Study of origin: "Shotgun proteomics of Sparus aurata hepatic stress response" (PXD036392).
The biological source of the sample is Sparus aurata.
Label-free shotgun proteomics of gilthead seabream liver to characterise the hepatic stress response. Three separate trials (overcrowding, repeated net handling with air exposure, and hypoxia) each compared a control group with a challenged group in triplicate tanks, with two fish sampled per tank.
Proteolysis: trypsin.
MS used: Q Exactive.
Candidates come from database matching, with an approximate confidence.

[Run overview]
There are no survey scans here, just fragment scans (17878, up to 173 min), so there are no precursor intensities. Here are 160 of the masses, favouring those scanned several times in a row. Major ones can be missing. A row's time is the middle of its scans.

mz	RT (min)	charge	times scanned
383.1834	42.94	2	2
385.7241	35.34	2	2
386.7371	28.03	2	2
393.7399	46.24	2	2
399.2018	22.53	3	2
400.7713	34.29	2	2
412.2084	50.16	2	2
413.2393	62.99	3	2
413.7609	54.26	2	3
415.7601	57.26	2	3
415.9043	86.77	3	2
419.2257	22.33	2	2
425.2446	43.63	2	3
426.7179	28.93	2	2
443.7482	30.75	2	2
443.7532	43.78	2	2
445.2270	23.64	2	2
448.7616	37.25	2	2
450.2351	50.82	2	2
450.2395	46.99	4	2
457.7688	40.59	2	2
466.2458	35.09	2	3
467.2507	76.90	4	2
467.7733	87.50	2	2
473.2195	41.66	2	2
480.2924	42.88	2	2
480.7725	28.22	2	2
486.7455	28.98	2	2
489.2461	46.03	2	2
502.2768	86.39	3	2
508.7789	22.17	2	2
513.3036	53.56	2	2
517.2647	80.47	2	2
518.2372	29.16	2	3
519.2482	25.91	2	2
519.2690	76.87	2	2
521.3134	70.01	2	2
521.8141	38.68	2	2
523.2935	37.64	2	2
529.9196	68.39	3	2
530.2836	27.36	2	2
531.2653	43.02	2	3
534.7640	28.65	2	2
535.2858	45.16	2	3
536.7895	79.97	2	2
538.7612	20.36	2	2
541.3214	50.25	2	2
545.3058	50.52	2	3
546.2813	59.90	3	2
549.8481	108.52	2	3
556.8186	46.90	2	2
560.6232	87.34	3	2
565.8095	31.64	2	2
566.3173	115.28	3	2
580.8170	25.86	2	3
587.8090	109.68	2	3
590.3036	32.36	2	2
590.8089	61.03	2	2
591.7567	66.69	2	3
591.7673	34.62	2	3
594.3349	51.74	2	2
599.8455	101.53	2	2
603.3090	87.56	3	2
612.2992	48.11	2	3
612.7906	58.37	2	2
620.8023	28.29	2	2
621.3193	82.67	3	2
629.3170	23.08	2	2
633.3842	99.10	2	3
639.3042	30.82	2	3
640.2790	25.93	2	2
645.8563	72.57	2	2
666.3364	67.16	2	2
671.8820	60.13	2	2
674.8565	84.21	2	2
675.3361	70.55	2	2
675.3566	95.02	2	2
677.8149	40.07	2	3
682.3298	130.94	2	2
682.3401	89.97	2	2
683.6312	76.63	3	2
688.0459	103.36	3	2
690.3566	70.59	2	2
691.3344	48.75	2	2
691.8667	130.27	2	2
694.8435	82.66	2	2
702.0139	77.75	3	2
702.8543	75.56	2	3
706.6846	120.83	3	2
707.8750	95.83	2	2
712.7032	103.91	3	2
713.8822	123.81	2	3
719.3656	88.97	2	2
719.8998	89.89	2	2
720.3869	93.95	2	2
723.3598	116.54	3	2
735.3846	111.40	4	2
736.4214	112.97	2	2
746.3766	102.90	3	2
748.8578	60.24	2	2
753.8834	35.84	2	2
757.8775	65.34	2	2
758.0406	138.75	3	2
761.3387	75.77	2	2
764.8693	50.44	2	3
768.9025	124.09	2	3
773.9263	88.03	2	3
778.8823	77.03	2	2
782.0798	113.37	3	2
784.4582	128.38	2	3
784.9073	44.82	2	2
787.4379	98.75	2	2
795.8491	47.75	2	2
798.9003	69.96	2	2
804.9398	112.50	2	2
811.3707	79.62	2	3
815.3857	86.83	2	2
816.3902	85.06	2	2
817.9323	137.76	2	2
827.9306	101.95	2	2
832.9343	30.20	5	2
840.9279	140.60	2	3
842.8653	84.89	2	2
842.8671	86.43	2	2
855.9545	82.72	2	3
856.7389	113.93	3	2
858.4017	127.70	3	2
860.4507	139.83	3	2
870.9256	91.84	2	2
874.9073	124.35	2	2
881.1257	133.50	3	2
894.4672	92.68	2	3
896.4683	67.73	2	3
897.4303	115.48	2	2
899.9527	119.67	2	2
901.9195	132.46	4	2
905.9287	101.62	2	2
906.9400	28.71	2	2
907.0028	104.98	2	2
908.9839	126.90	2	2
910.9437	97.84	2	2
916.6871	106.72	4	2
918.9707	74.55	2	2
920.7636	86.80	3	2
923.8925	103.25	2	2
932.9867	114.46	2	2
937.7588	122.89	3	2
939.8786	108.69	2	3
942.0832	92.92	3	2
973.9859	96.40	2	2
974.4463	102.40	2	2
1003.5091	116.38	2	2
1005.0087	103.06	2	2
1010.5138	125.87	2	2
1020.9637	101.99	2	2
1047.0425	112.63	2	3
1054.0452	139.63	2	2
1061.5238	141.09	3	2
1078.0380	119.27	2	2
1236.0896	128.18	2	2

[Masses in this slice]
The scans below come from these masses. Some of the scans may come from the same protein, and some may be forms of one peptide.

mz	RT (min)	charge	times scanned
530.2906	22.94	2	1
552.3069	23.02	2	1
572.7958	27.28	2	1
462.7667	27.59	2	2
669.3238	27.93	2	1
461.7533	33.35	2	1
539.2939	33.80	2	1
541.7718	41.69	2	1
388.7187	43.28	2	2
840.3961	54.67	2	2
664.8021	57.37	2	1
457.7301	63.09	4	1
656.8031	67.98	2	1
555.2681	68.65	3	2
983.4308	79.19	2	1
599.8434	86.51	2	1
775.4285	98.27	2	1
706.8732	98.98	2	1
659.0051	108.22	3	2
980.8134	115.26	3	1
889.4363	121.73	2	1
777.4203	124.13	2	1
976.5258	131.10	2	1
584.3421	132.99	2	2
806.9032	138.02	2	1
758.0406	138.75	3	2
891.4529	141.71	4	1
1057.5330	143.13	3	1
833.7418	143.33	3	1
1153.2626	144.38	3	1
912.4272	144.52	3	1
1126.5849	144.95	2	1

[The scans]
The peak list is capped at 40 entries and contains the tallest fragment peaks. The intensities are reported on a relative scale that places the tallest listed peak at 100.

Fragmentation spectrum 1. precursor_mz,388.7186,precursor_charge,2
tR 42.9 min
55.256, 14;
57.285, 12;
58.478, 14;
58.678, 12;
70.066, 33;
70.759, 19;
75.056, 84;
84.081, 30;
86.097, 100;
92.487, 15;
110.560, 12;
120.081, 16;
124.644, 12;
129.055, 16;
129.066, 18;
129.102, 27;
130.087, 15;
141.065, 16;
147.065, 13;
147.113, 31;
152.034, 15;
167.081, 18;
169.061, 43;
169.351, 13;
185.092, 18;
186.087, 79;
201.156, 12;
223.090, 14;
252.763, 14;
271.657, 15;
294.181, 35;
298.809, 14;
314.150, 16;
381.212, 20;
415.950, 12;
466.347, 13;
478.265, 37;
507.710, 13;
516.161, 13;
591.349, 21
Labelled peaks: [(147.113, "y1 +K"), (294.181, "y2 +F"), (381.212, "y3 +S"), (478.265, "y4 +P"), (591.349, "y5 +L"), (186.087, "b2 +GQ"), (129.102, "y1-H2O"), (130.087, "y1-NH3"), (169.061, "b2-NH3"), (167.081, "PS-H2O internal"), (185.092, "PS internal"), (70.066, "immonium P"), (84.081, "immonium K-NH3"), (86.097, "immonium L/I"), (120.081, "immonium F")]
Leading candidate: GQLPSFK
Confidence in the match: 90%
Next best: none
Source protein: Glutathione S-transferase rho (LOC115578778, A0A671U4W1)

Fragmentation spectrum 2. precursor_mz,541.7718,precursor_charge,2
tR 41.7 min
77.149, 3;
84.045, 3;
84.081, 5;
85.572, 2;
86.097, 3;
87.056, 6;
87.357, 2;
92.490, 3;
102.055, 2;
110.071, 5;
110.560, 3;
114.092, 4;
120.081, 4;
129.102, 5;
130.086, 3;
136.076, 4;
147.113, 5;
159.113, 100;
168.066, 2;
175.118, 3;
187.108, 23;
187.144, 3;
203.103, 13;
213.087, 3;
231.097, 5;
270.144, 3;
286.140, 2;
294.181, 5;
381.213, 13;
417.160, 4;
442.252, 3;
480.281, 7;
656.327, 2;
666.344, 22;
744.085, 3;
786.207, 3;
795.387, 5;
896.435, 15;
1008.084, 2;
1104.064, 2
Labelled peaks: [(147.113, "y1 +K"), (294.181, "y2 +F"), (381.213, "y3 +S"), (480.281, "y4 +V"), (666.344, "y6 +GE"), (795.387, "y7 +E"), (896.435, "y8 +T"), (187.108, "b2 +SV"), (129.102, "y1-H2O"), (130.086, "y1-NH3"), (270.144, "b3-H2O"), (159.113, "a2"), (203.103, "TE-CO internal"), (213.087, "TE-H2O internal"), (231.097, "TE internal"), (286.140, "GEV internal"), (417.160, "TEGE internal"), (84.045, "immonium E-H2O"), (84.081, "immonium K-NH3"), (102.055, "immonium E"), (120.081, "immonium F")]
Leading candidate: SVTEGEVSFK
Confidence in the match: 99%
Next best: none
Source protein: Alpha-2-macroglobulin bait region domain-containing protein (LOC115568978, A0A671UBV1)

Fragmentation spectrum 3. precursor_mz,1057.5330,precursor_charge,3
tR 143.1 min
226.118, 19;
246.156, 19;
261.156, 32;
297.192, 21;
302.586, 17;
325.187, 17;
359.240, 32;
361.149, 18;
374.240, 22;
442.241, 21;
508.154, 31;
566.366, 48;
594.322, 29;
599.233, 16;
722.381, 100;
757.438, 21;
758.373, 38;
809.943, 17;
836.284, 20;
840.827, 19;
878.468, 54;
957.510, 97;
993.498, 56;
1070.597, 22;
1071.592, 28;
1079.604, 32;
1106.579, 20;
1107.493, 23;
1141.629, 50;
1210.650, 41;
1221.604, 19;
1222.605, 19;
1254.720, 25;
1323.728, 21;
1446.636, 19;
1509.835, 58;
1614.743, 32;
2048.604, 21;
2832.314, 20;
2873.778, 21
Labelled peaks: [(261.156, "y2 +NK"), (374.240, "y3 +L"), (594.322, "y5 +GY"), (722.381, "y7 +GA"), (878.468, "y9 +GV"), (993.498, "y10 +D"), (1106.579, "y11 +I"), (1221.604, "y12 +D"), (2832.314, "y27"), (566.366, "b6"), (1079.604, "b11"), (1210.650, "b12 +M"), (1323.728, "b13 +L"), (226.118, "PAG internal"), (325.187, "PAGV internal"), (1222.605, "y12 iso1")]
Leading candidate: KLPAGVPSSLEMLYADYNDIDGVGAGYLNK
Confidence in the match: 90%
Next best: none
Source protein: Lumican (LUM, A0A671VMD3)

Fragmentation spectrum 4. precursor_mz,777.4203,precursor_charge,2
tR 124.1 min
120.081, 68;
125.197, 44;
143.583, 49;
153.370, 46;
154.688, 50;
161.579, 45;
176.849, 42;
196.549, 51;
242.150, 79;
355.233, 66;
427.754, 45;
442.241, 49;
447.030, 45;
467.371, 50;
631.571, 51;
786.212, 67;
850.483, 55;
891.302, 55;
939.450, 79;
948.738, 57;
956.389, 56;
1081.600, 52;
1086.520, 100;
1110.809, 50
Labelled peaks: [(939.450, "y8"), (1086.520, "y9 +F"), (355.233, "b3 +ILQ"), (120.081, "immonium F")]
Leading candidate: ILQLFYSLNSEAR
Confidence in the match: 90%
Next best: none
Source protein: a variant or close relative of Alpha-2-macroglobulin bait region domain-containing protein (LOC115568978, A0A671UBV1)

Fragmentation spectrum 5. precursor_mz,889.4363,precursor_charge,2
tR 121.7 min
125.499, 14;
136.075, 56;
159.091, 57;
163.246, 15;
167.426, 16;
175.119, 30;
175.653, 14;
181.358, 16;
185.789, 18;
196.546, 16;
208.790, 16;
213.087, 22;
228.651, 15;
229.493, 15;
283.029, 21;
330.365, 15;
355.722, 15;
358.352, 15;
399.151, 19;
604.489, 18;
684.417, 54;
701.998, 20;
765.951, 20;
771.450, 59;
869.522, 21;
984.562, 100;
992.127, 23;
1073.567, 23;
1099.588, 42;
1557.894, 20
Labelled peaks: [(175.119, "y1 +R"), (684.417, "y5"), (771.450, "y6 +S"), (984.562, "y9 +GGV"), (1099.588, "y10 +D"), (136.075, "immonium Y"), (159.091, "immonium W")]
Leading candidate: WTNNYDGGVSPLLWR
Confidence in the match: 90%
Next best: none
Source protein: Protein-glutamine gamma-glutamyltransferase 2 (TGM2, A0A671XHI6)

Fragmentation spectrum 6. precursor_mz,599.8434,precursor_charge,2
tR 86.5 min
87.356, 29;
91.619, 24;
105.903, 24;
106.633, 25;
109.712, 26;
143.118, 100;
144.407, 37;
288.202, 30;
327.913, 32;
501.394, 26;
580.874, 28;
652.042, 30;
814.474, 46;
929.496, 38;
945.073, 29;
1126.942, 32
Labelled peaks: [(288.202, "y2 +LR"), (814.474, "y7"), (929.496, "y8 +D"), (143.118, "a2")]
Leading candidate: AVVDNDIALLR
Confidence in the match: 80%
Next best: none
Source protein: Vitamin K-dependent protein C (PROC, A0A671X1G4), if the peptide is right

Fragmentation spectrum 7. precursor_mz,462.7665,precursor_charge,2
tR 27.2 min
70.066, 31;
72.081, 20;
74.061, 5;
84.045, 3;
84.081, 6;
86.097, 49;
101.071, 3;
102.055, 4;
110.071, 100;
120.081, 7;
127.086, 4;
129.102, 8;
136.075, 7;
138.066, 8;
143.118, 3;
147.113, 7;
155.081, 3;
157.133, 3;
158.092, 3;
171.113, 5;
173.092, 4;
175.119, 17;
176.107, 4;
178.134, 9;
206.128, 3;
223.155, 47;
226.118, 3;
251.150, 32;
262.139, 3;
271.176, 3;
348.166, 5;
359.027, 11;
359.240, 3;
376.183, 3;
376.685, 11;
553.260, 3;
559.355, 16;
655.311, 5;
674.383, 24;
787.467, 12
Labelled peaks: [(175.119, "y1 +R"), (359.240, "y3 +AL"), (559.355, "y5 +TV"), (674.383, "y6 +D"), (787.467, "y7 +L"), (251.150, "b2 +HL"), (158.092, "y1-NH3"), (271.176, "y2-NH3"), (348.166, "b3-H2O"), (223.155, "a2"), (143.118, "VA-CO internal"), (171.113, "VA internal"), (72.081, "immonium V"), (74.061, "immonium T"), (86.097, "immonium L/I"), (110.071, "immonium H")]
Leading candidate: HLDTVALR
Confidence in the match: 99%
Next best: none
Source protein: Alpha-2-macroglobulin bait region domain-containing protein (LOC115568978, A0A671UBV1)

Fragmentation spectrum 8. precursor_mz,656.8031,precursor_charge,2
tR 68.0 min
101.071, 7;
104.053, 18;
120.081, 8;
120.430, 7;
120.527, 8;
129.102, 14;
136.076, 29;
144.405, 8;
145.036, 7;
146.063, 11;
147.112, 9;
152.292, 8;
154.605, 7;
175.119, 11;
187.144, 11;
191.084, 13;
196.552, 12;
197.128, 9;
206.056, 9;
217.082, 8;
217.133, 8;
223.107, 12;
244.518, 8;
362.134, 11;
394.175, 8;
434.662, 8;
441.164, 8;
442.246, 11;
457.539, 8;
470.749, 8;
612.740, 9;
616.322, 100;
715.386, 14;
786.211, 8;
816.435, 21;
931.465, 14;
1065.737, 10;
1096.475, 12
Labelled peaks: [(175.119, "y1 +R"), (616.322, "y5"), (715.386, "y6 +V"), (816.435, "y7 +T"), (931.465, "y8 +D"), (191.084, "a2"), (197.128, "VP internal"), (217.082, "DT internal"), (104.053, "immonium M"), (136.076, "immonium Y")]
Leading candidate: MSYDTVPMVNR
Confidence in the match: 99%
Next best: none
Source protein: Alpha-2-macroglobulin bait region domain-containing protein (LOC115568978, A0A671UBV1)

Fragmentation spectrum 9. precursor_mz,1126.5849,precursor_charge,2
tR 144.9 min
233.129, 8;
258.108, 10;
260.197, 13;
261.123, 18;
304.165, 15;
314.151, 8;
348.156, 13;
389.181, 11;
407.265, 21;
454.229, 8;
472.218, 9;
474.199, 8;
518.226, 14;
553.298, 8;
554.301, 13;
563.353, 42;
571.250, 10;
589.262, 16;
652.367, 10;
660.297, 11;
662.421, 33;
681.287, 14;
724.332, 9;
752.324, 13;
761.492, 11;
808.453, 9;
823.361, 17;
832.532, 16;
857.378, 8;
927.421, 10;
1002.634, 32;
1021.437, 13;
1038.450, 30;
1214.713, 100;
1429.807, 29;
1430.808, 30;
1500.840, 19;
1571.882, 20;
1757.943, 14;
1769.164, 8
Labelled peaks: [(260.197, "y2 +LK"), (407.265, "y3 +F"), (563.353, "y5 +GV"), (662.421, "y6 +V"), (761.492, "y7 +V"), (832.532, "y8 +A"), (1002.634, "y10 +GL"), (1214.713, "y12 +PD"), (1429.807, "y14 +SQ"), (1500.840, "y15 +A"), (1571.882, "y16 +A"), (1757.943, "y18 +GE"), (261.123, "b2 +YP"), (348.156, "b3 +S"), (681.287, "b6 +FGE"), (752.324, "b7 +A"), (823.361, "b8 +A"), (1038.450, "b10 +SQ"), (233.129, "a2"), (724.332, "a7"), (258.108, "GEA internal"), (304.165, "GVF internal"), (389.181, "PSFG internal"), (454.229, "PDGLA internal"), (518.226, "PSFGE internal"), (553.298, "PDGLAV internal"), (589.262, "PSFGEA internal"), (1430.808, "y14 iso1")]
Leading candidate: YPSFGEAASQPDGLAVVGVFLK
Confidence in the match: 99%
Next best: none
Source protein: Carbonic anhydrase (cahz, A0A671VMP8)

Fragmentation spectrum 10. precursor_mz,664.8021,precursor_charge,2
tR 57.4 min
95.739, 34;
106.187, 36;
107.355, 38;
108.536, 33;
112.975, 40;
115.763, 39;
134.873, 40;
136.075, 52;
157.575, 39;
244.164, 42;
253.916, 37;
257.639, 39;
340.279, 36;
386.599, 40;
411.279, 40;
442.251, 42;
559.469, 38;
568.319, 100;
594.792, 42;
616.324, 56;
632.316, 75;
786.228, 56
Labelled peaks: [(616.324, "y5"), (136.075, "immonium Y")]
Leading candidate: M(+15.99)SYDTVPMVNR
Confidence in the match: 35%
Next best: MSYDTVPM(+15.99)VNR (prob. 25%)
Source protein: Alpha-2-macroglobulin bait region domain-containing protein (LOC115568978, A0A671UBV1), if the peptide is right

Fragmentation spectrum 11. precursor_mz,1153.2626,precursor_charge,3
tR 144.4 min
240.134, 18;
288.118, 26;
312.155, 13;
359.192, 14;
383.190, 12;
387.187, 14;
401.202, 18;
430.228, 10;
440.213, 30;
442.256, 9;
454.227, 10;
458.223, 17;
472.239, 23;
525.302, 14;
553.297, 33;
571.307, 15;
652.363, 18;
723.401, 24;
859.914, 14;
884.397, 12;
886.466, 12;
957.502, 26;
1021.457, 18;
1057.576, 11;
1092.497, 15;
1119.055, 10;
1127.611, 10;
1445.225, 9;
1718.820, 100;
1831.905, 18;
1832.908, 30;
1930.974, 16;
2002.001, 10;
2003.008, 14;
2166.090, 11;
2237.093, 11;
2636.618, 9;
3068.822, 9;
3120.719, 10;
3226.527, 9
Labelled peaks: [(884.397, "y8"), (1021.457, "y9 +H"), (1092.497, "y10 +A"), (1718.820, "y16"), (859.914, "y16²⁺"), (1831.905, "y17 +L"), (1930.974, "y18 +V"), (2002.001, "y19 +A"), (387.187, "b4"), (571.307, "b6 +IA"), (359.192, "y3-H2O"), (240.134, "b3-H2O"), (553.297, "b6-H2O"), (288.118, "SAE internal"), (312.155, "PDV internal"), (383.190, "APDV internal"), (401.202, "SAEI internal"), (440.213, "PDVQ internal"), (652.363, "PDVQIV internal"), (1832.908, "y17 iso1"), (2003.008, "y19 iso1")]
Leading candidate: VSAEIAPDVQIVAYAVLPSETVIAHSADFSTEK
Confidence in the match: 85%
Next best: none
Source protein: Alpha-2-macroglobulin bait region domain-containing protein (LOC115568978, A0A671UBV1)

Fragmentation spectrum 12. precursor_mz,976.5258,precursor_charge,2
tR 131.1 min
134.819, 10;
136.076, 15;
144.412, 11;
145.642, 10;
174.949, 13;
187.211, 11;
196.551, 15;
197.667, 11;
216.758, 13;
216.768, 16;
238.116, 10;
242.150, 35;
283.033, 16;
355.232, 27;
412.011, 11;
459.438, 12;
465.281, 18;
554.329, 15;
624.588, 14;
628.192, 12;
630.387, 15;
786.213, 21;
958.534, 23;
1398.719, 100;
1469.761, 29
Labelled peaks: [(630.387, "y5"), (958.534, "y8 +AQE"), (1398.719, "y12"), (1469.761, "y13 +A"), (242.150, "b2 +QL"), (355.232, "b3 +L"), (554.329, "b5 +QA"), (465.281, "b4-H2O")]
Leading candidate: QLLQAPLDDAQEILQTR
Confidence in the match: 90%
Next best: none
Source protein: Protein transport protein SEC23 (SEC23B, A0A671TXD4)

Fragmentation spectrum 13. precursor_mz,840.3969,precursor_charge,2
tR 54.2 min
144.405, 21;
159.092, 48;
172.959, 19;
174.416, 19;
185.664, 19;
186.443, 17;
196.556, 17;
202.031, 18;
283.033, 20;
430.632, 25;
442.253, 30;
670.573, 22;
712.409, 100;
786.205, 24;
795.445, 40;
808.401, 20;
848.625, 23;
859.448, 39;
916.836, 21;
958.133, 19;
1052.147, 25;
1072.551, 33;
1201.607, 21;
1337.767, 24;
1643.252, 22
Labelled peaks: [(712.409, "y7"), (859.448, "y8 +M(+15.99)"), (1072.551, "y10 +NV"), (1201.607, "y11 +E"), (795.445, "y8-CH4SO"), (808.401, "prec-CH4SO²⁺"), (159.092, "immonium W")]
Leading candidate: EYWENVM(+15.99)PASGRPK
Confidence in the match: 90%
Next best: none
Source protein: Betaine homocysteine methyltransferase (BHMT, Q1KMD2)

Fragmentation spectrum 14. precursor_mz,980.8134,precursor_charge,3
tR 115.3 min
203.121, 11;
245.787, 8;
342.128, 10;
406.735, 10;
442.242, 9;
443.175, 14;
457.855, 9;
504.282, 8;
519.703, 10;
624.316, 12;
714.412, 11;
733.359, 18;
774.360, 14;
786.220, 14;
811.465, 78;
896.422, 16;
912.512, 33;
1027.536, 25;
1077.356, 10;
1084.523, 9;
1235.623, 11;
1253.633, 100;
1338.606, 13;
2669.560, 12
Labelled peaks: [(714.412, "y6"), (811.465, "y7 +P"), (912.512, "y8 +T"), (1027.536, "y9 +D"), (1253.633, "y11 +PE"), (774.360, "b8"), (1235.623, "y11-H2O"), (203.121, "a2"), (342.128, "PED internal"), (443.175, "PEDT internal")]
Leading candidate: MVVGQAGMPGPAGGLGGSYPEDTPPIETVR
Confidence in the match: 60%
Next best: none
Source protein: Alpha-2-macroglobulin bait region domain-containing protein (LOC115568978, A0A671UBV1), if the peptide is right

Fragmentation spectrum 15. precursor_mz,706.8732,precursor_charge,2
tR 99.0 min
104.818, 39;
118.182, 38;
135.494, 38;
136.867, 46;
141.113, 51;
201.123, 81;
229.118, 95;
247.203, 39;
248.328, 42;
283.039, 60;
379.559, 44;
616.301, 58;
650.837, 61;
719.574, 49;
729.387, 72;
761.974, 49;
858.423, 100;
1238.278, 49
Labelled peaks: [(616.301, "y6"), (729.387, "y7 +L"), (858.423, "y8 +E"), (229.118, "b2 +DL"), (201.123, "a2")]
Leading candidate: DLLNVELSPGAER
Confidence in the match: 90%
Next best: none
Source protein: Protein-glutamine gamma-glutamyltransferase 2 (TGM2, A0A671XHI6)

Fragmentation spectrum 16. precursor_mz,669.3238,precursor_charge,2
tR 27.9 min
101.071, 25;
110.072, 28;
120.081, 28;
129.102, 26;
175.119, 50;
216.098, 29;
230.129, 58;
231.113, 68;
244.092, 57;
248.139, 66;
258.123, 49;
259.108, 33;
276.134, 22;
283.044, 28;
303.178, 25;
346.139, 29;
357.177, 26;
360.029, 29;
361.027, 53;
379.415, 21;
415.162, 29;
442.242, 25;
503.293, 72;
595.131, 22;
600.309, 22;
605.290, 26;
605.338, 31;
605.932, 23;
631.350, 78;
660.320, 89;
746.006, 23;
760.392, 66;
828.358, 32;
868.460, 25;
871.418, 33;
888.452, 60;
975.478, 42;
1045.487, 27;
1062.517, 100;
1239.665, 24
Labelled peaks: [(175.119, "y1 +R"), (303.178, "y2 +Q"), (503.293, "y4 +SL"), (631.350, "y5 +Q"), (760.392, "y6 +E"), (888.452, "y7 +Q"), (975.478, "y8 +S"), (1062.517, "y9 +S"), (605.290, "y10²⁺ +F"), (276.134, "b2 +QF"), (871.418, "y7-NH3"), (1045.487, "y9-NH3"), (258.123, "b2-H2O"), (259.108, "b2-NH3"), (346.139, "b3-NH3"), (101.071, "a1"), (248.139, "a2"), (660.320, "prec-H2O²⁺"), (216.098, "SQ internal"), (120.081, "immonium F")]
Leading candidate: QFSSQEQSLQR
Confidence in the match: 99%
Next best: none
Source protein: Complement component 5 (c5, A0A671TKG8)

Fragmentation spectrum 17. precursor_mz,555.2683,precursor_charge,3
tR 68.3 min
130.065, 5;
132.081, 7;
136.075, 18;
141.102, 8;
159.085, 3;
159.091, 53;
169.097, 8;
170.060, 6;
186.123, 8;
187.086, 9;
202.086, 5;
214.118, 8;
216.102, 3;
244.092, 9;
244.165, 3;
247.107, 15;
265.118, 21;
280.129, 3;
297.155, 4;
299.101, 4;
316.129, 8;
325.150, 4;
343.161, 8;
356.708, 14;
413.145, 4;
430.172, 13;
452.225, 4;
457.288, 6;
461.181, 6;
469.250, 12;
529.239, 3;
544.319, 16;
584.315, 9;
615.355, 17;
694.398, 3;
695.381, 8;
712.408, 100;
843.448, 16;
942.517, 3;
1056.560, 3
Relative to scan 13, the neutral mass is about 16.00 Da lighter. The peaks in common include scan 13's y7. Shifted by that mass: that scan's y8 to 843.448, y10 to 1056.560.
Labelled peaks: [(244.165, "y2 +PK"), (457.288, "y4 +GR"), (544.319, "y5 +S"), (615.355, "y6 +A"), (712.408, "y7 +P"), (356.708, "y7²⁺"), (843.448, "y8 +M"), (942.517, "y9 +V"), (1056.560, "y10 +N"), (694.398, "y7-H2O"), (695.381, "y7-NH3"), (461.181, "b3-H2O"), (265.118, "a2"), (141.102, "PA-CO internal"), (169.097, "PA internal"), (186.123, "NV-CO internal"), (214.118, "NV internal"), (244.092, "EN internal"), (316.129, "WE internal"), (325.150, "ENV-H2O internal"), (343.161, "ENV internal"), (430.172, "WEN internal"), (469.250, "PASGR internal"), (529.239, "WENV internal"), (136.075, "immonium Y"), (159.091, "immonium W")]
Leading candidate: EYWENVMPASGRPK
Confidence in the match: 99%
Next best: none
Source protein: Betaine homocysteine methyltransferase (BHMT, Q1KMD2)

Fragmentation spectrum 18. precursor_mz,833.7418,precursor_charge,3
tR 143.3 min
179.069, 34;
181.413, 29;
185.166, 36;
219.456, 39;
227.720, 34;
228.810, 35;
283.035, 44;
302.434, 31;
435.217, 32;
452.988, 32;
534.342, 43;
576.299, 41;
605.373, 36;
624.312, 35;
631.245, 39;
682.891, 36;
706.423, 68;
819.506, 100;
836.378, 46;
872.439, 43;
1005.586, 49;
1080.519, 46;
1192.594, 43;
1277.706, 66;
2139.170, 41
Labelled peaks: [(534.342, "y4"), (605.373, "y5 +A"), (706.423, "y6 +T"), (819.506, "y7 +L"), (1005.586, "y8 +W"), (1277.706, "y11 +GNT"), (631.245, "b6")]
Leading candidate: HSDGAYSTFGAGAGNTWLTAFVLR
Confidence in the match: 90%
Next best: none
Source protein: Alpha-2-macroglobulin bait region domain-containing protein (LOC115568978, A0A671UBV1)

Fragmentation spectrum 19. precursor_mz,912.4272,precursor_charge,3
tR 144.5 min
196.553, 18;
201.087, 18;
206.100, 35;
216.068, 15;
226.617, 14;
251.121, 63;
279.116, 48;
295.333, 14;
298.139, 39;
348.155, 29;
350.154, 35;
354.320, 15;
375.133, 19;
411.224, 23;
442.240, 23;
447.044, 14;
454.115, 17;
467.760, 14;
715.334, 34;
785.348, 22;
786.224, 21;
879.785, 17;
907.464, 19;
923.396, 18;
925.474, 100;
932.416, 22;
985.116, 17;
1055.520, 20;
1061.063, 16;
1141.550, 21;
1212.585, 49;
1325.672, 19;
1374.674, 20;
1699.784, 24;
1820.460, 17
Labelled peaks: [(715.334, "y6"), (925.474, "y8 +PL"), (1141.550, "y10 +SE"), (1212.585, "y11 +A"), (1325.672, "y12 +L"), (1699.784, "y15 +MQD"), (1055.520, "y19²⁺"), (279.116, "b2 +MF"), (350.154, "b3 +A"), (923.396, "b8"), (907.464, "y8-H2O"), (251.121, "a2"), (201.087, "AE internal"), (298.139, "PAE internal"), (348.155, "FAE internal"), (375.133, "MQD internal"), (411.224, "PAEL internal")]
Leading candidate: MFAEFPAELMQDLASEPLTENSHK
Confidence in the match: 90%
Next best: none
Source protein: folate gamma-glutamyl hydrolase (GGH, A0A671XSR7)

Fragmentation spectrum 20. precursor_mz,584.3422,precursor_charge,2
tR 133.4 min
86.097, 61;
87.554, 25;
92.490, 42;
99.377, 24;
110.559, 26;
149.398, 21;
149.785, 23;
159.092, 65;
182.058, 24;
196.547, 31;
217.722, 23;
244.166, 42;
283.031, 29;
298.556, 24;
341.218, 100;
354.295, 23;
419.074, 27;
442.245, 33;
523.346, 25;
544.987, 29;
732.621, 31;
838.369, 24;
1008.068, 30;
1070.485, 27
Labelled peaks: -
Leading candidate: unidentified

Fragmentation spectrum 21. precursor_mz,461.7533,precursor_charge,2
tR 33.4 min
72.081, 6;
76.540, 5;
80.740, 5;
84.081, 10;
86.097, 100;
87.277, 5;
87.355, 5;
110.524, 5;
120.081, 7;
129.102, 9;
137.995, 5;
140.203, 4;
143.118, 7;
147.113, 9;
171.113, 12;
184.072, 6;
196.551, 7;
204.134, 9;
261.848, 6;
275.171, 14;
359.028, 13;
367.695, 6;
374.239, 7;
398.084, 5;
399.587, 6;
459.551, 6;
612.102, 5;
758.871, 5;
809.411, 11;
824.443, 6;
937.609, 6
Labelled peaks: [(147.113, "y1 +K"), (204.134, "y2 +G"), (275.171, "y3 +A"), (374.239, "y4 +V"), (809.411, "y9"), (171.113, "b2 +LG"), (129.102, "y1-H2O"), (367.695, "y8-H2O²⁺"), (143.118, "a2"), (72.081, "immonium V"), (84.081, "immonium K-NH3"), (86.097, "immonium L/I"), (120.081, "immonium F")]
Leading candidate: LGSGSFVAGK
Confidence in the match: 99%
Next best: none
Source protein: a variant or close relative of Glutathione S-transferase rho (LOC115578778, A0A671U4W1)

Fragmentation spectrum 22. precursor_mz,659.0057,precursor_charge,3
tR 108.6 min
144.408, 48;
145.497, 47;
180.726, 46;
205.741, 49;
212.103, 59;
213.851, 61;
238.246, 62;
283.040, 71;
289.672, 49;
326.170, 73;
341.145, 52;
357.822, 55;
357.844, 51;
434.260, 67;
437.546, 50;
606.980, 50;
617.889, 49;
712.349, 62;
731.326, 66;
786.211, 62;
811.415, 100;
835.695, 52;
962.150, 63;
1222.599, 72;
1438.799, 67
Labelled peaks: [(434.260, "y4"), (712.349, "y6 +YD"), (811.415, "y7 +V"), (1222.599, "y11"), (326.170, "PID internal"), (341.145, "PNE internal")]
Leading candidate: QSPIDIVPNEAVYDSSLK
Confidence in the match: 60%
Next best: none
Source protein: Carbonic anhydrase (cahz, A0A671VMP8), if the peptide is right

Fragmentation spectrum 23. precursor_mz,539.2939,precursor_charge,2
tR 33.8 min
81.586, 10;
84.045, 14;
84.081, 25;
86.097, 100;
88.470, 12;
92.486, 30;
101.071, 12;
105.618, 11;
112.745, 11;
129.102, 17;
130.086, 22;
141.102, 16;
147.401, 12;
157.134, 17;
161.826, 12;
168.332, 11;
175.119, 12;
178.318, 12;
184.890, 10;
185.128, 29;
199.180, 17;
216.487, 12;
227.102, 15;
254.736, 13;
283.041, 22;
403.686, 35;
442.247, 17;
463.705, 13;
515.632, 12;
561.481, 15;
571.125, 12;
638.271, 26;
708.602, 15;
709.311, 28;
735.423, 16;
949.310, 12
Labelled peaks: -
Leading candidate: not identified

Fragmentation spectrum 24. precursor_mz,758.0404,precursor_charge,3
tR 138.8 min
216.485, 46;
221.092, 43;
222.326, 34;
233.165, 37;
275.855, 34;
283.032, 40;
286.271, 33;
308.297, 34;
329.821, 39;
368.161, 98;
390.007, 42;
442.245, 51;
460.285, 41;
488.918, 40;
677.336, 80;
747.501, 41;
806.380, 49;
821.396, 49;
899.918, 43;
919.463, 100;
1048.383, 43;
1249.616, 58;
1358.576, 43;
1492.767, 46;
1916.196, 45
Labelled peaks: -
Leading candidate: unidentified

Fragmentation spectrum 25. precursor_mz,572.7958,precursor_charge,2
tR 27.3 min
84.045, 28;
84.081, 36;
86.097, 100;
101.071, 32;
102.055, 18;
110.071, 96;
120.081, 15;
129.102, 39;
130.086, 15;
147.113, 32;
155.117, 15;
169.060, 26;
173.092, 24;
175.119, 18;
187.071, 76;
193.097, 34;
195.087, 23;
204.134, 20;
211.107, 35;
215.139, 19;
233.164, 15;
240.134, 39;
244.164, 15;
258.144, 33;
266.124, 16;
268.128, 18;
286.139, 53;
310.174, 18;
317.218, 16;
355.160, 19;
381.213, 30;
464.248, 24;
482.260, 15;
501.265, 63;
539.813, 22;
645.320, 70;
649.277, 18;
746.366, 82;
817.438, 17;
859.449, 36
Labelled peaks: [(147.113, "y1 +K"), (501.265, "y4 +PEQ"), (645.320, "y6 +GS"), (746.366, "y7 +T"), (859.449, "y8 +L"), (187.071, "b2 +EG"), (286.139, "b3 +V"), (129.102, "y1-H2O"), (130.086, "y1-NH3"), (169.060, "b2-H2O"), (268.128, "b3-H2O"), (381.213, "b4-H2O"), (482.260, "b5-H2O"), (102.055, "a1"), (258.144, "a3"), (215.139, "LT internal"), (355.160, "PEQ internal"), (84.045, "immonium E-H2O"), (84.081, "immonium K-NH3"), (86.097, "immonium L/I"), (101.071, "immonium Q")]
Leading candidate: EGVLTGSPEQK
Confidence in the match: 99%
Next best: none
Source protein: GCN1 activator of EIF2AK4 (GCN1, A0A671VNW3)

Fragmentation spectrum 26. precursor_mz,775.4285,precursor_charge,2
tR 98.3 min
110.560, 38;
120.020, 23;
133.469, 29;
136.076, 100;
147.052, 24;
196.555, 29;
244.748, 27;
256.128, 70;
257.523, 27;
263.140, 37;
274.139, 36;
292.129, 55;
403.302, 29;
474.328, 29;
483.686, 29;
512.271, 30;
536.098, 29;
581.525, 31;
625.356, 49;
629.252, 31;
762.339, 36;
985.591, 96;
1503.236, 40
Labelled peaks: [(474.328, "y4"), (985.591, "y9"), (274.139, "b3 +SSV"), (256.128, "b3-H2O"), (512.271, "PTELA internal"), (625.356, "PTELAL internal"), (136.076, "immonium Y")]
Leading candidate: SSVYQPTELALITK
Confidence in the match: 60%
Next best: none
Source protein: G protein-coupled receptor, class C, group 5, member C (GPRC5C, A0A671XHS9), if the peptide is right

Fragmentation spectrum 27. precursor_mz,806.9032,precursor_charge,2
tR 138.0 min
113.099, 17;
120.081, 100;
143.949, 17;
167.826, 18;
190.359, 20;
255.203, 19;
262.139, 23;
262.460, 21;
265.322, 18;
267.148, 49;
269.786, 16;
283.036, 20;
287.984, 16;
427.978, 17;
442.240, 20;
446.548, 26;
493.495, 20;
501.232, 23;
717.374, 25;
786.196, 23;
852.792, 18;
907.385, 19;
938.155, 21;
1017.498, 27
Labelled peaks: [(262.139, "y2 +DK"), (717.374, "y6"), (1017.498, "y8 +NW"), (267.148, "a2"), (120.081, "immonium F")]
Leading candidate: FFTSINWQDVIDK
Confidence in the match: 90%
Next best: none
Source protein: non-specific serine/threonine protein kinase (AKT2, A0A671VX31)

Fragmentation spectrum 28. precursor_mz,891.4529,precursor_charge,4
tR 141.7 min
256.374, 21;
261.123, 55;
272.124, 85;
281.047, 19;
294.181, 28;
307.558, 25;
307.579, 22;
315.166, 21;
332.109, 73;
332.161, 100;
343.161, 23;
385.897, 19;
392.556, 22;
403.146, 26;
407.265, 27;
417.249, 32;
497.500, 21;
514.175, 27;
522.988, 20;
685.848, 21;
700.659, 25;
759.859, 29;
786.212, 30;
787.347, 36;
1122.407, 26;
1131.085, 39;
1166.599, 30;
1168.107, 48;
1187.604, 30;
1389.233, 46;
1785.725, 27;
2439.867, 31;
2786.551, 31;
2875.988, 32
Labelled peaks: [(294.181, "y2 +FK"), (407.265, "y3 +L"), (1131.085, "y20²⁺"), (1166.599, "y21²⁺ +A"), (272.124, "b3 +AAE"), (343.161, "b4 +A"), (787.347, "b8"), (315.166, "a4"), (332.109, "TDD internal"), (332.161, "PYA internal"), (403.146, "ATDD internal")]
Leading candidate: AAEATDDIPYAIAADDAIYSKFEVSKDSVVLFK
Confidence in the match: 60%
Next best: none
Source protein: Protein disulfide-isomerase (P4HB, A0A671TLY7), if the peptide is right

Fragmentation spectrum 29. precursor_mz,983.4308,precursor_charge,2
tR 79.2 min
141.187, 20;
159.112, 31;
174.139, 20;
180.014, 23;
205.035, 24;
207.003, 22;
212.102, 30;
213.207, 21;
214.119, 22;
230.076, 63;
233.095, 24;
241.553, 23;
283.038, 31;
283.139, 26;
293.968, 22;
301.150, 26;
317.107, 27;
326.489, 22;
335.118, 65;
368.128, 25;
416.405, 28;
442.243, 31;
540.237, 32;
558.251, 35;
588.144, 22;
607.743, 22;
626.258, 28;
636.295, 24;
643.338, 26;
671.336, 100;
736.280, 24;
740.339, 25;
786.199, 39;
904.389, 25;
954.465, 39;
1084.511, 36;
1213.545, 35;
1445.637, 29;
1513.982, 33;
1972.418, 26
Labelled peaks: [(335.118, "y3 +NDS"), (558.251, "b5"), (671.336, "b6 +L"), (1084.511, "b10"), (1213.545, "b11 +E"), (1445.637, "b13 +TM"), (317.107, "y3-H2O"), (736.280, "y7-NH3"), (540.237, "b5-H2O"), (643.338, "a6"), (283.139, "PNA internal"), (301.150, "SVN internal")]
Leading candidate: KQEGDLPNAMETMSVNDS
Confidence in the match: 90%
Next best: none
Source protein: Serine--tRNA ligase, cytoplasmic (SARS1, A0A671UBC4)

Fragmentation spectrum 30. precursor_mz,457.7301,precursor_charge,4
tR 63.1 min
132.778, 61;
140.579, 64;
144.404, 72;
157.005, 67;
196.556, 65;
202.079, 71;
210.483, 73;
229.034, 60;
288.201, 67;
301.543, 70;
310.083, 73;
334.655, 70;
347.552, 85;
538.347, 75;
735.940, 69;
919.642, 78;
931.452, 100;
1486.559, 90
Labelled peaks: [(288.201, "y2 +IR"), (538.347, "y4 +IH"), (931.452, "y7 +DDY")]
Leading candidate: GDERLPAGTDDYIHIR
Confidence in the match: 60%
Next best: none
Source protein: Eukaryotic translation initiation factor 1 (EIF1, A0A671XJM8), if the peptide is right

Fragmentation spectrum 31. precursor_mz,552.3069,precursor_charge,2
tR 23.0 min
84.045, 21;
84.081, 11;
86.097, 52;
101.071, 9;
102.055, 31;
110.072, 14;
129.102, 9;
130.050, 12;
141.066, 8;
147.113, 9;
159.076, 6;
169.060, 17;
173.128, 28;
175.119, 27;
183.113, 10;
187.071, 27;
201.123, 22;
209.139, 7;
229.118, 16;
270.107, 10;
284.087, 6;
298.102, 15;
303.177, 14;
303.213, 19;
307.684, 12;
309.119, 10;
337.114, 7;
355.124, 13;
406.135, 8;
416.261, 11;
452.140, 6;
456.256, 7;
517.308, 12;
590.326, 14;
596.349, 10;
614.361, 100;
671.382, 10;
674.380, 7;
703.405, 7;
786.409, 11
Labelled peaks: [(175.119, "y1 +R"), (303.213, "y2 +K"), (590.326, "y5 +TAD"), (703.405, "y6 +L"), (229.118, "b2 +ID"), (201.123, "a2"), (84.081, "immonium K-NH3"), (86.097, "immonium L/I")]
Leading candidate: IDATLTADKR
Confidence in the match: 99%
Next best: none
Source protein: Complement component 5 (c5, A0A671TKG8)
Probably mixed in: EGEGDPTLQR/2 at m/z 551.26, with b2 187.071, y2 303.177, y3 416.261, y4 517.308, y5 614.361, y7 786.409

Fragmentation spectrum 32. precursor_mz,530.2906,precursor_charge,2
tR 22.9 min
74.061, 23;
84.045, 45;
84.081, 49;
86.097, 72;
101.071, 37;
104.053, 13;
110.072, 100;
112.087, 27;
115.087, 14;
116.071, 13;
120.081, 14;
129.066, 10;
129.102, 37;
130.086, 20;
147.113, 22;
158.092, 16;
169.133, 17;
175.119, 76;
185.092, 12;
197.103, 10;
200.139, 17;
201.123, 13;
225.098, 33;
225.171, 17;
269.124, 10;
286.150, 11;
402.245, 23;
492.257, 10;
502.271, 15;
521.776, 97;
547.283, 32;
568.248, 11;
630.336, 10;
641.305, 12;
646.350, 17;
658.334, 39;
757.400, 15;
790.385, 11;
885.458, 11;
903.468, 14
Labelled peaks: [(175.119, "y1 +R"), (402.245, "y3 +VQ"), (790.385, "y6 +QME"), (903.468, "y7 +L"), (658.334, "b5"), (757.400, "b6 +V"), (885.458, "b7 +Q"), (158.092, "y1-NH3"), (286.150, "y2-NH3"), (641.305, "b5-NH3"), (630.336, "a5"), (521.776, "prec-NH3²⁺"), (84.045, "immonium E-H2O"), (86.097, "immonium L/I"), (101.071, "immonium Q"), (104.053, "immonium M"), (112.087, "immonium R-NH3")]
Leading candidate: RLQMEVQR
Confidence in the match: 90%
Next best: none
Source protein: VAMP associated protein B and C (VAPB, A0A671VWK3)

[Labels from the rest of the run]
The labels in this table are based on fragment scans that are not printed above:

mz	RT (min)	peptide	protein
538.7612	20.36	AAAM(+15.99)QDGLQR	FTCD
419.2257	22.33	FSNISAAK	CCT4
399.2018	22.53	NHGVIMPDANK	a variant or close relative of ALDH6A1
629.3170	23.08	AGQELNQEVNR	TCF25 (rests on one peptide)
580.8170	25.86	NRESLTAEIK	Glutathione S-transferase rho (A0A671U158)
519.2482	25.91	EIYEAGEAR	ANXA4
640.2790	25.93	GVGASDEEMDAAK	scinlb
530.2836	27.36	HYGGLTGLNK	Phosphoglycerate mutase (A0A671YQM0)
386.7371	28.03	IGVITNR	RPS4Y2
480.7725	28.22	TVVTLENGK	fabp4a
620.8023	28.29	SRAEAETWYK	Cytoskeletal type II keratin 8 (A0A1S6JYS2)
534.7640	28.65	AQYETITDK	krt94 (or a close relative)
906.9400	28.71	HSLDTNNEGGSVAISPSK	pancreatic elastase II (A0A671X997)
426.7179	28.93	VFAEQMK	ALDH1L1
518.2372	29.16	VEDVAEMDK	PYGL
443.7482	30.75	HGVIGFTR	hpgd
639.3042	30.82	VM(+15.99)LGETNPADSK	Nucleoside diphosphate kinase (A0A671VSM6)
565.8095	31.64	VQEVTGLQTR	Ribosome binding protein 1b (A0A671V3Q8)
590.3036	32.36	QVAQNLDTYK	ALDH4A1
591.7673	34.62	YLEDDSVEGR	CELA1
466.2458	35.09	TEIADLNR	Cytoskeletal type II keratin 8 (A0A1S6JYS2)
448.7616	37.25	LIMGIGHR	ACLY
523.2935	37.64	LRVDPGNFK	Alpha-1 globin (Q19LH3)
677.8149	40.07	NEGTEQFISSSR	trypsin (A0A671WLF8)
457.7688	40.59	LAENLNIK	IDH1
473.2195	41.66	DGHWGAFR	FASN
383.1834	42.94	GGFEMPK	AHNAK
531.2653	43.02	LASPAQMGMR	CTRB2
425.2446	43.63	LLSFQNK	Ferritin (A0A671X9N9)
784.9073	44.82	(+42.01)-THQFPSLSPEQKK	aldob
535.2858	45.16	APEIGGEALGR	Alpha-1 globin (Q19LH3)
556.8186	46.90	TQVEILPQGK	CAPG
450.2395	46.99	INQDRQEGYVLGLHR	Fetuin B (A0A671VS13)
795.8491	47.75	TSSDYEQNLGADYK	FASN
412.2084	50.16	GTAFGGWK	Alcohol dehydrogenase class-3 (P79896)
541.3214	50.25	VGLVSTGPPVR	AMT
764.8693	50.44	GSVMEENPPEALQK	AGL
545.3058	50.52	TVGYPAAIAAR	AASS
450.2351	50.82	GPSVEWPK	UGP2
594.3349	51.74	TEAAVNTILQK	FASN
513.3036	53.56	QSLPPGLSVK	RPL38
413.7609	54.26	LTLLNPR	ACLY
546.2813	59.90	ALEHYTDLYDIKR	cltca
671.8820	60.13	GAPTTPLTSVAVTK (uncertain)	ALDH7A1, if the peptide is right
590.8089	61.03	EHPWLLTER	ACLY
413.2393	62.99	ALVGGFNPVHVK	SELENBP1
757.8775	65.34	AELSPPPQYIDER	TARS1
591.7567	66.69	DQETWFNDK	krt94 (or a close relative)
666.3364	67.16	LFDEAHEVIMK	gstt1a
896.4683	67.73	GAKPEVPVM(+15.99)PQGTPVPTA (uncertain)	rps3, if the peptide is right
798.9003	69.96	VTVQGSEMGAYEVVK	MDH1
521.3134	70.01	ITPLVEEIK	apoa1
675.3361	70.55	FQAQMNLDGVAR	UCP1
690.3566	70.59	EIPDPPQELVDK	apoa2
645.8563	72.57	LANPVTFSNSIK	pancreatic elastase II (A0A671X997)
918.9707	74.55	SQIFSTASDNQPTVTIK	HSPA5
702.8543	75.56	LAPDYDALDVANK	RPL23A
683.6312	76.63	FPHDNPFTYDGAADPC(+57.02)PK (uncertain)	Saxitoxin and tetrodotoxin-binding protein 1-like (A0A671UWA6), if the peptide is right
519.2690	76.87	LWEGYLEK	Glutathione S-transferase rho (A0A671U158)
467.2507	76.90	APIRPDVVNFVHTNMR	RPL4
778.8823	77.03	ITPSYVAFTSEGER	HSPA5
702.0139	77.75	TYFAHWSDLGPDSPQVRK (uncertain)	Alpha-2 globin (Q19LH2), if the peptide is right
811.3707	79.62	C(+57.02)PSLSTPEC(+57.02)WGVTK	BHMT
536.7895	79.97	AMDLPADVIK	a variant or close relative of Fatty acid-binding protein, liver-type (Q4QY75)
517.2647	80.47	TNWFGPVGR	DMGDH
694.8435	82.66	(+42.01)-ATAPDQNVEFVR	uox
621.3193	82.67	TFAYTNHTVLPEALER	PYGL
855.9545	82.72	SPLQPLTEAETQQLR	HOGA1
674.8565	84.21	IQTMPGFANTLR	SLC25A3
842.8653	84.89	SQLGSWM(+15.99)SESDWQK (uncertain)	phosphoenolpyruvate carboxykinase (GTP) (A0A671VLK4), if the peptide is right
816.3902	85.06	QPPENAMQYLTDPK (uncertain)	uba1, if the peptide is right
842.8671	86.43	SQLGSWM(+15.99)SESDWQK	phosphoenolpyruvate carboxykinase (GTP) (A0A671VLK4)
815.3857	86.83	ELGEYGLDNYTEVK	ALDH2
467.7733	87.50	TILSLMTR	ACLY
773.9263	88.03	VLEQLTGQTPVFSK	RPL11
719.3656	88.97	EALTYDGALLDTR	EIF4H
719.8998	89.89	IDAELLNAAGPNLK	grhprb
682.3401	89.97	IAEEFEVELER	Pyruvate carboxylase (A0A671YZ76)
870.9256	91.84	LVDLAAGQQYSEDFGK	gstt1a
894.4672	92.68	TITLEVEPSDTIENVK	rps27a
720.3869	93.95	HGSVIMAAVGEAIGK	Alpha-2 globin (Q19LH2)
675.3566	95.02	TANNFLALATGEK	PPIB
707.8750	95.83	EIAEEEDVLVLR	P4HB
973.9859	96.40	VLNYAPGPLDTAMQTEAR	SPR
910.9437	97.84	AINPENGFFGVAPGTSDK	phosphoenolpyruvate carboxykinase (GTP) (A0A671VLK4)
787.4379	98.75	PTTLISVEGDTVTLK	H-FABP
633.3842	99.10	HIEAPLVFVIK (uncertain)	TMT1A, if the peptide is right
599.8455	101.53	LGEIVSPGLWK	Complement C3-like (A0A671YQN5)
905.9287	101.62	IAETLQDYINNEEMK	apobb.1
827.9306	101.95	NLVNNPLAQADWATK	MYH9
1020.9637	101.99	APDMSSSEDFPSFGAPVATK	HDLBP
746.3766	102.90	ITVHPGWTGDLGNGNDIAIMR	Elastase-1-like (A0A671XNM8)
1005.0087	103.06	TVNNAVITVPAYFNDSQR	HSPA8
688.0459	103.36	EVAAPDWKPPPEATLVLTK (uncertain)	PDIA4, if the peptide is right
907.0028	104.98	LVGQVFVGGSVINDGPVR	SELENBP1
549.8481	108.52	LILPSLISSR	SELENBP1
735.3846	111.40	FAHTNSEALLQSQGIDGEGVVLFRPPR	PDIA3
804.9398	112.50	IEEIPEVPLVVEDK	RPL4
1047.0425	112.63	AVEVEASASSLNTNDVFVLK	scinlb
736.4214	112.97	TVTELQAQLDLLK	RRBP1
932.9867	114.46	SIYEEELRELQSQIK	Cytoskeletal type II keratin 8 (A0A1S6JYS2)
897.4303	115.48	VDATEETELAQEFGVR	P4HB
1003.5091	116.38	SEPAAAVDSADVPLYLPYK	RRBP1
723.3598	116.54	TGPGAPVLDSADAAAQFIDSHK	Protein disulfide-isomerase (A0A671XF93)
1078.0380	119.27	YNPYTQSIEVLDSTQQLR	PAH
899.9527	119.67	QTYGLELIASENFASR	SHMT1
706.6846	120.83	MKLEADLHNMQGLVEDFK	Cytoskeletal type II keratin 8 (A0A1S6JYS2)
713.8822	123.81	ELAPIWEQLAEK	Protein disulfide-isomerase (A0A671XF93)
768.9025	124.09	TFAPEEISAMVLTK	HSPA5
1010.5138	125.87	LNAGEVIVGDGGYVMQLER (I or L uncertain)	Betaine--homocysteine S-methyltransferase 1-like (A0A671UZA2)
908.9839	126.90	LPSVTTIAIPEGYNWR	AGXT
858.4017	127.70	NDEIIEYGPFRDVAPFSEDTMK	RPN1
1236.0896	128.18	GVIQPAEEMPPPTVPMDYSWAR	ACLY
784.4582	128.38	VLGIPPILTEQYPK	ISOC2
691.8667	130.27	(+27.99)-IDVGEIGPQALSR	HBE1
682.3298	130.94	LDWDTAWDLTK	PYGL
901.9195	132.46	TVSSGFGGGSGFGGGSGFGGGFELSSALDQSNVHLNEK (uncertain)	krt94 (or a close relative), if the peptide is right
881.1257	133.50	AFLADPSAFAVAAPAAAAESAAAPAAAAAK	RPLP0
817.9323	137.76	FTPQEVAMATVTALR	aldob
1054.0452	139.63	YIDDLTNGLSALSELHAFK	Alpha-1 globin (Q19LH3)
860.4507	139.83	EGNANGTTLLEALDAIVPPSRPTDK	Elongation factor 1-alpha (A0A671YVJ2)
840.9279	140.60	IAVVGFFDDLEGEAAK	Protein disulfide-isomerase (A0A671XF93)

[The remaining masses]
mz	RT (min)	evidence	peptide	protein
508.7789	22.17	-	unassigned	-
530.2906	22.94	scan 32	RLQMEVQR	VAPB
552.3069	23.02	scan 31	IDATLTADKR	Complement component 5 (A0A671TKG8)
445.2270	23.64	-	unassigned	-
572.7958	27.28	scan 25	EGVLTGSPEQK	GCN1
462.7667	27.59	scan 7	HLDTVALR	Alpha-2-macroglobulin bait region domain-containing protein (A0A671UBV1)
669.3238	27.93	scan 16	QFSSQEQSLQR	Complement component 5 (A0A671TKG8)
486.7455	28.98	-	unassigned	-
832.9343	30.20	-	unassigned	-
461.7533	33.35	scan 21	LGSGSFVAGK	a variant or close relative of Glutathione S-transferase rho (A0A671U4W1)
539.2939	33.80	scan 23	unassigned	-
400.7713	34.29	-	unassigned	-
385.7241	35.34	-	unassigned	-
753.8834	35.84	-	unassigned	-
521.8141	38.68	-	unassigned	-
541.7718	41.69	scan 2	SVTEGEVSFK	Alpha-2-macroglobulin bait region domain-containing protein (A0A671UBV1)
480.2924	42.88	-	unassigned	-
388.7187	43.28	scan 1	GQLPSFK	Glutathione S-transferase rho (A0A671U4W1)
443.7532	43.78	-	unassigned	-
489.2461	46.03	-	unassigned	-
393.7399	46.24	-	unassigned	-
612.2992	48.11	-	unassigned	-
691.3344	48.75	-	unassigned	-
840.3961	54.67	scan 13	EYWENVM(+15.99)PASGRPK	BHMT
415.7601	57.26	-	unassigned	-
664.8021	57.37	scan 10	M(+15.99)SYDTVPMVNR (only a guess)	Alpha-2-macroglobulin bait region domain-containing protein (A0A671UBV1), if the peptide is right
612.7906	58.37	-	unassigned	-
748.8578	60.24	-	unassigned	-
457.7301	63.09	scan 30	GDERLPAGTDDYIHIR (uncertain)	EIF1, if the peptide is right
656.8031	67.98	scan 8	MSYDTVPMVNR	Alpha-2-macroglobulin bait region domain-containing protein (A0A671UBV1)
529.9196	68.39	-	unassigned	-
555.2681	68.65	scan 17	EYWENVMPASGRPK	BHMT
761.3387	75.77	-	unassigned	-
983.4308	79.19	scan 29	KQEGDLPNAMETMSVNDS	SARS1
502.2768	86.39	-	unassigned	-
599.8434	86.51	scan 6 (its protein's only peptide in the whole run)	AVVDNDIALLR (uncertain)	PROC, if the peptide is right (rests on one peptide)
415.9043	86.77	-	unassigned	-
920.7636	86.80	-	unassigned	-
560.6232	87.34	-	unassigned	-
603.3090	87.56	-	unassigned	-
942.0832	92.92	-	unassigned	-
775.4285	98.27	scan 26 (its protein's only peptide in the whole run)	SSVYQPTELALITK (uncertain)	GPRC5C, if the peptide is right (rests on one peptide)
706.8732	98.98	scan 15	DLLNVELSPGAER	TGM2
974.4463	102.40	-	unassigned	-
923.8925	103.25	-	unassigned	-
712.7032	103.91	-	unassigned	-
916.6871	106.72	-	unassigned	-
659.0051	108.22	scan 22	QSPIDIVPNEAVYDSSLK (uncertain)	cahz, if the peptide is right
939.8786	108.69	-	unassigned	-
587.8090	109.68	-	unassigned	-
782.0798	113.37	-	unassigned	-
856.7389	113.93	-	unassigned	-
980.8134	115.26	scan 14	MVVGQAGMPGPAGGLGGSYPEDTPPIETVR (uncertain)	Alpha-2-macroglobulin bait region domain-containing protein (A0A671UBV1), if the peptide is right
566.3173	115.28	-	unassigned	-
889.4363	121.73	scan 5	WTNNYDGGVSPLLWR	TGM2
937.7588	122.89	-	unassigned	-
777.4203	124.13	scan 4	ILQLFYSLNSEAR	a variant or close relative of Alpha-2-macroglobulin bait region domain-containing protein (A0A671UBV1)
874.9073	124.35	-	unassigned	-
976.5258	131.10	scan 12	QLLQAPLDDAQEILQTR	SEC23B
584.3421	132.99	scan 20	unassigned	-
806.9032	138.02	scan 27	FFTSINWQDVIDK	AKT2
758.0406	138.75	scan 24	unassigned	-
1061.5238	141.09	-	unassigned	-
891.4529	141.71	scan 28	AAEATDDIPYAIAADDAIYSKFEVSKDSVVLFK (uncertain)	P4HB, if the peptide is right
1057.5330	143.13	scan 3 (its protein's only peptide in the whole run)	KLPAGVPSSLEMLYADYNDIDGVGAGYLNK	LUM (rests on one peptide)
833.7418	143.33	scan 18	HSDGAYSTFGAGAGNTWLTAFVLR	Alpha-2-macroglobulin bait region domain-containing protein (A0A671UBV1)
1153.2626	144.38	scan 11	VSAEIAPDVQIVAYAVLPSETVIAHSADFSTEK	Alpha-2-macroglobulin bait region domain-containing protein (A0A671UBV1)
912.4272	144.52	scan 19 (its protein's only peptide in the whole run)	MFAEFPAELMQDLASEPLTENSHK	GGH (rests on one peptide)
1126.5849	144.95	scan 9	YPSFGEAASQPDGLAVVGVFLK	cahz

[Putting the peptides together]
- Scans 1 and 21: 2 peptides of Glutathione S-transferase rho (LOC115578778, A0A671U4W1) or of its close relatives.
- Scans 2, 4, 7, 8, 11 and 18: 6 peptides of Alpha-2-macroglobulin bait region domain-containing protein (LOC115568978, A0A671UBV1) or of its close relatives. Scans 10 and 14 may belong here too.
- Scans 5 and 15: 2 peptides of Protein-glutamine gamma-glutamyltransferase 2 (TGM2, A0A671XHI6). These scans cover residues 233-247 and 521-533 of its 675 residues.
- Scans 16 and 31: 2 peptides of Complement component 5 (c5, A0A671TKG8). These scans cover residues 1517-1527 and 1548-1557 of its 1691 residues.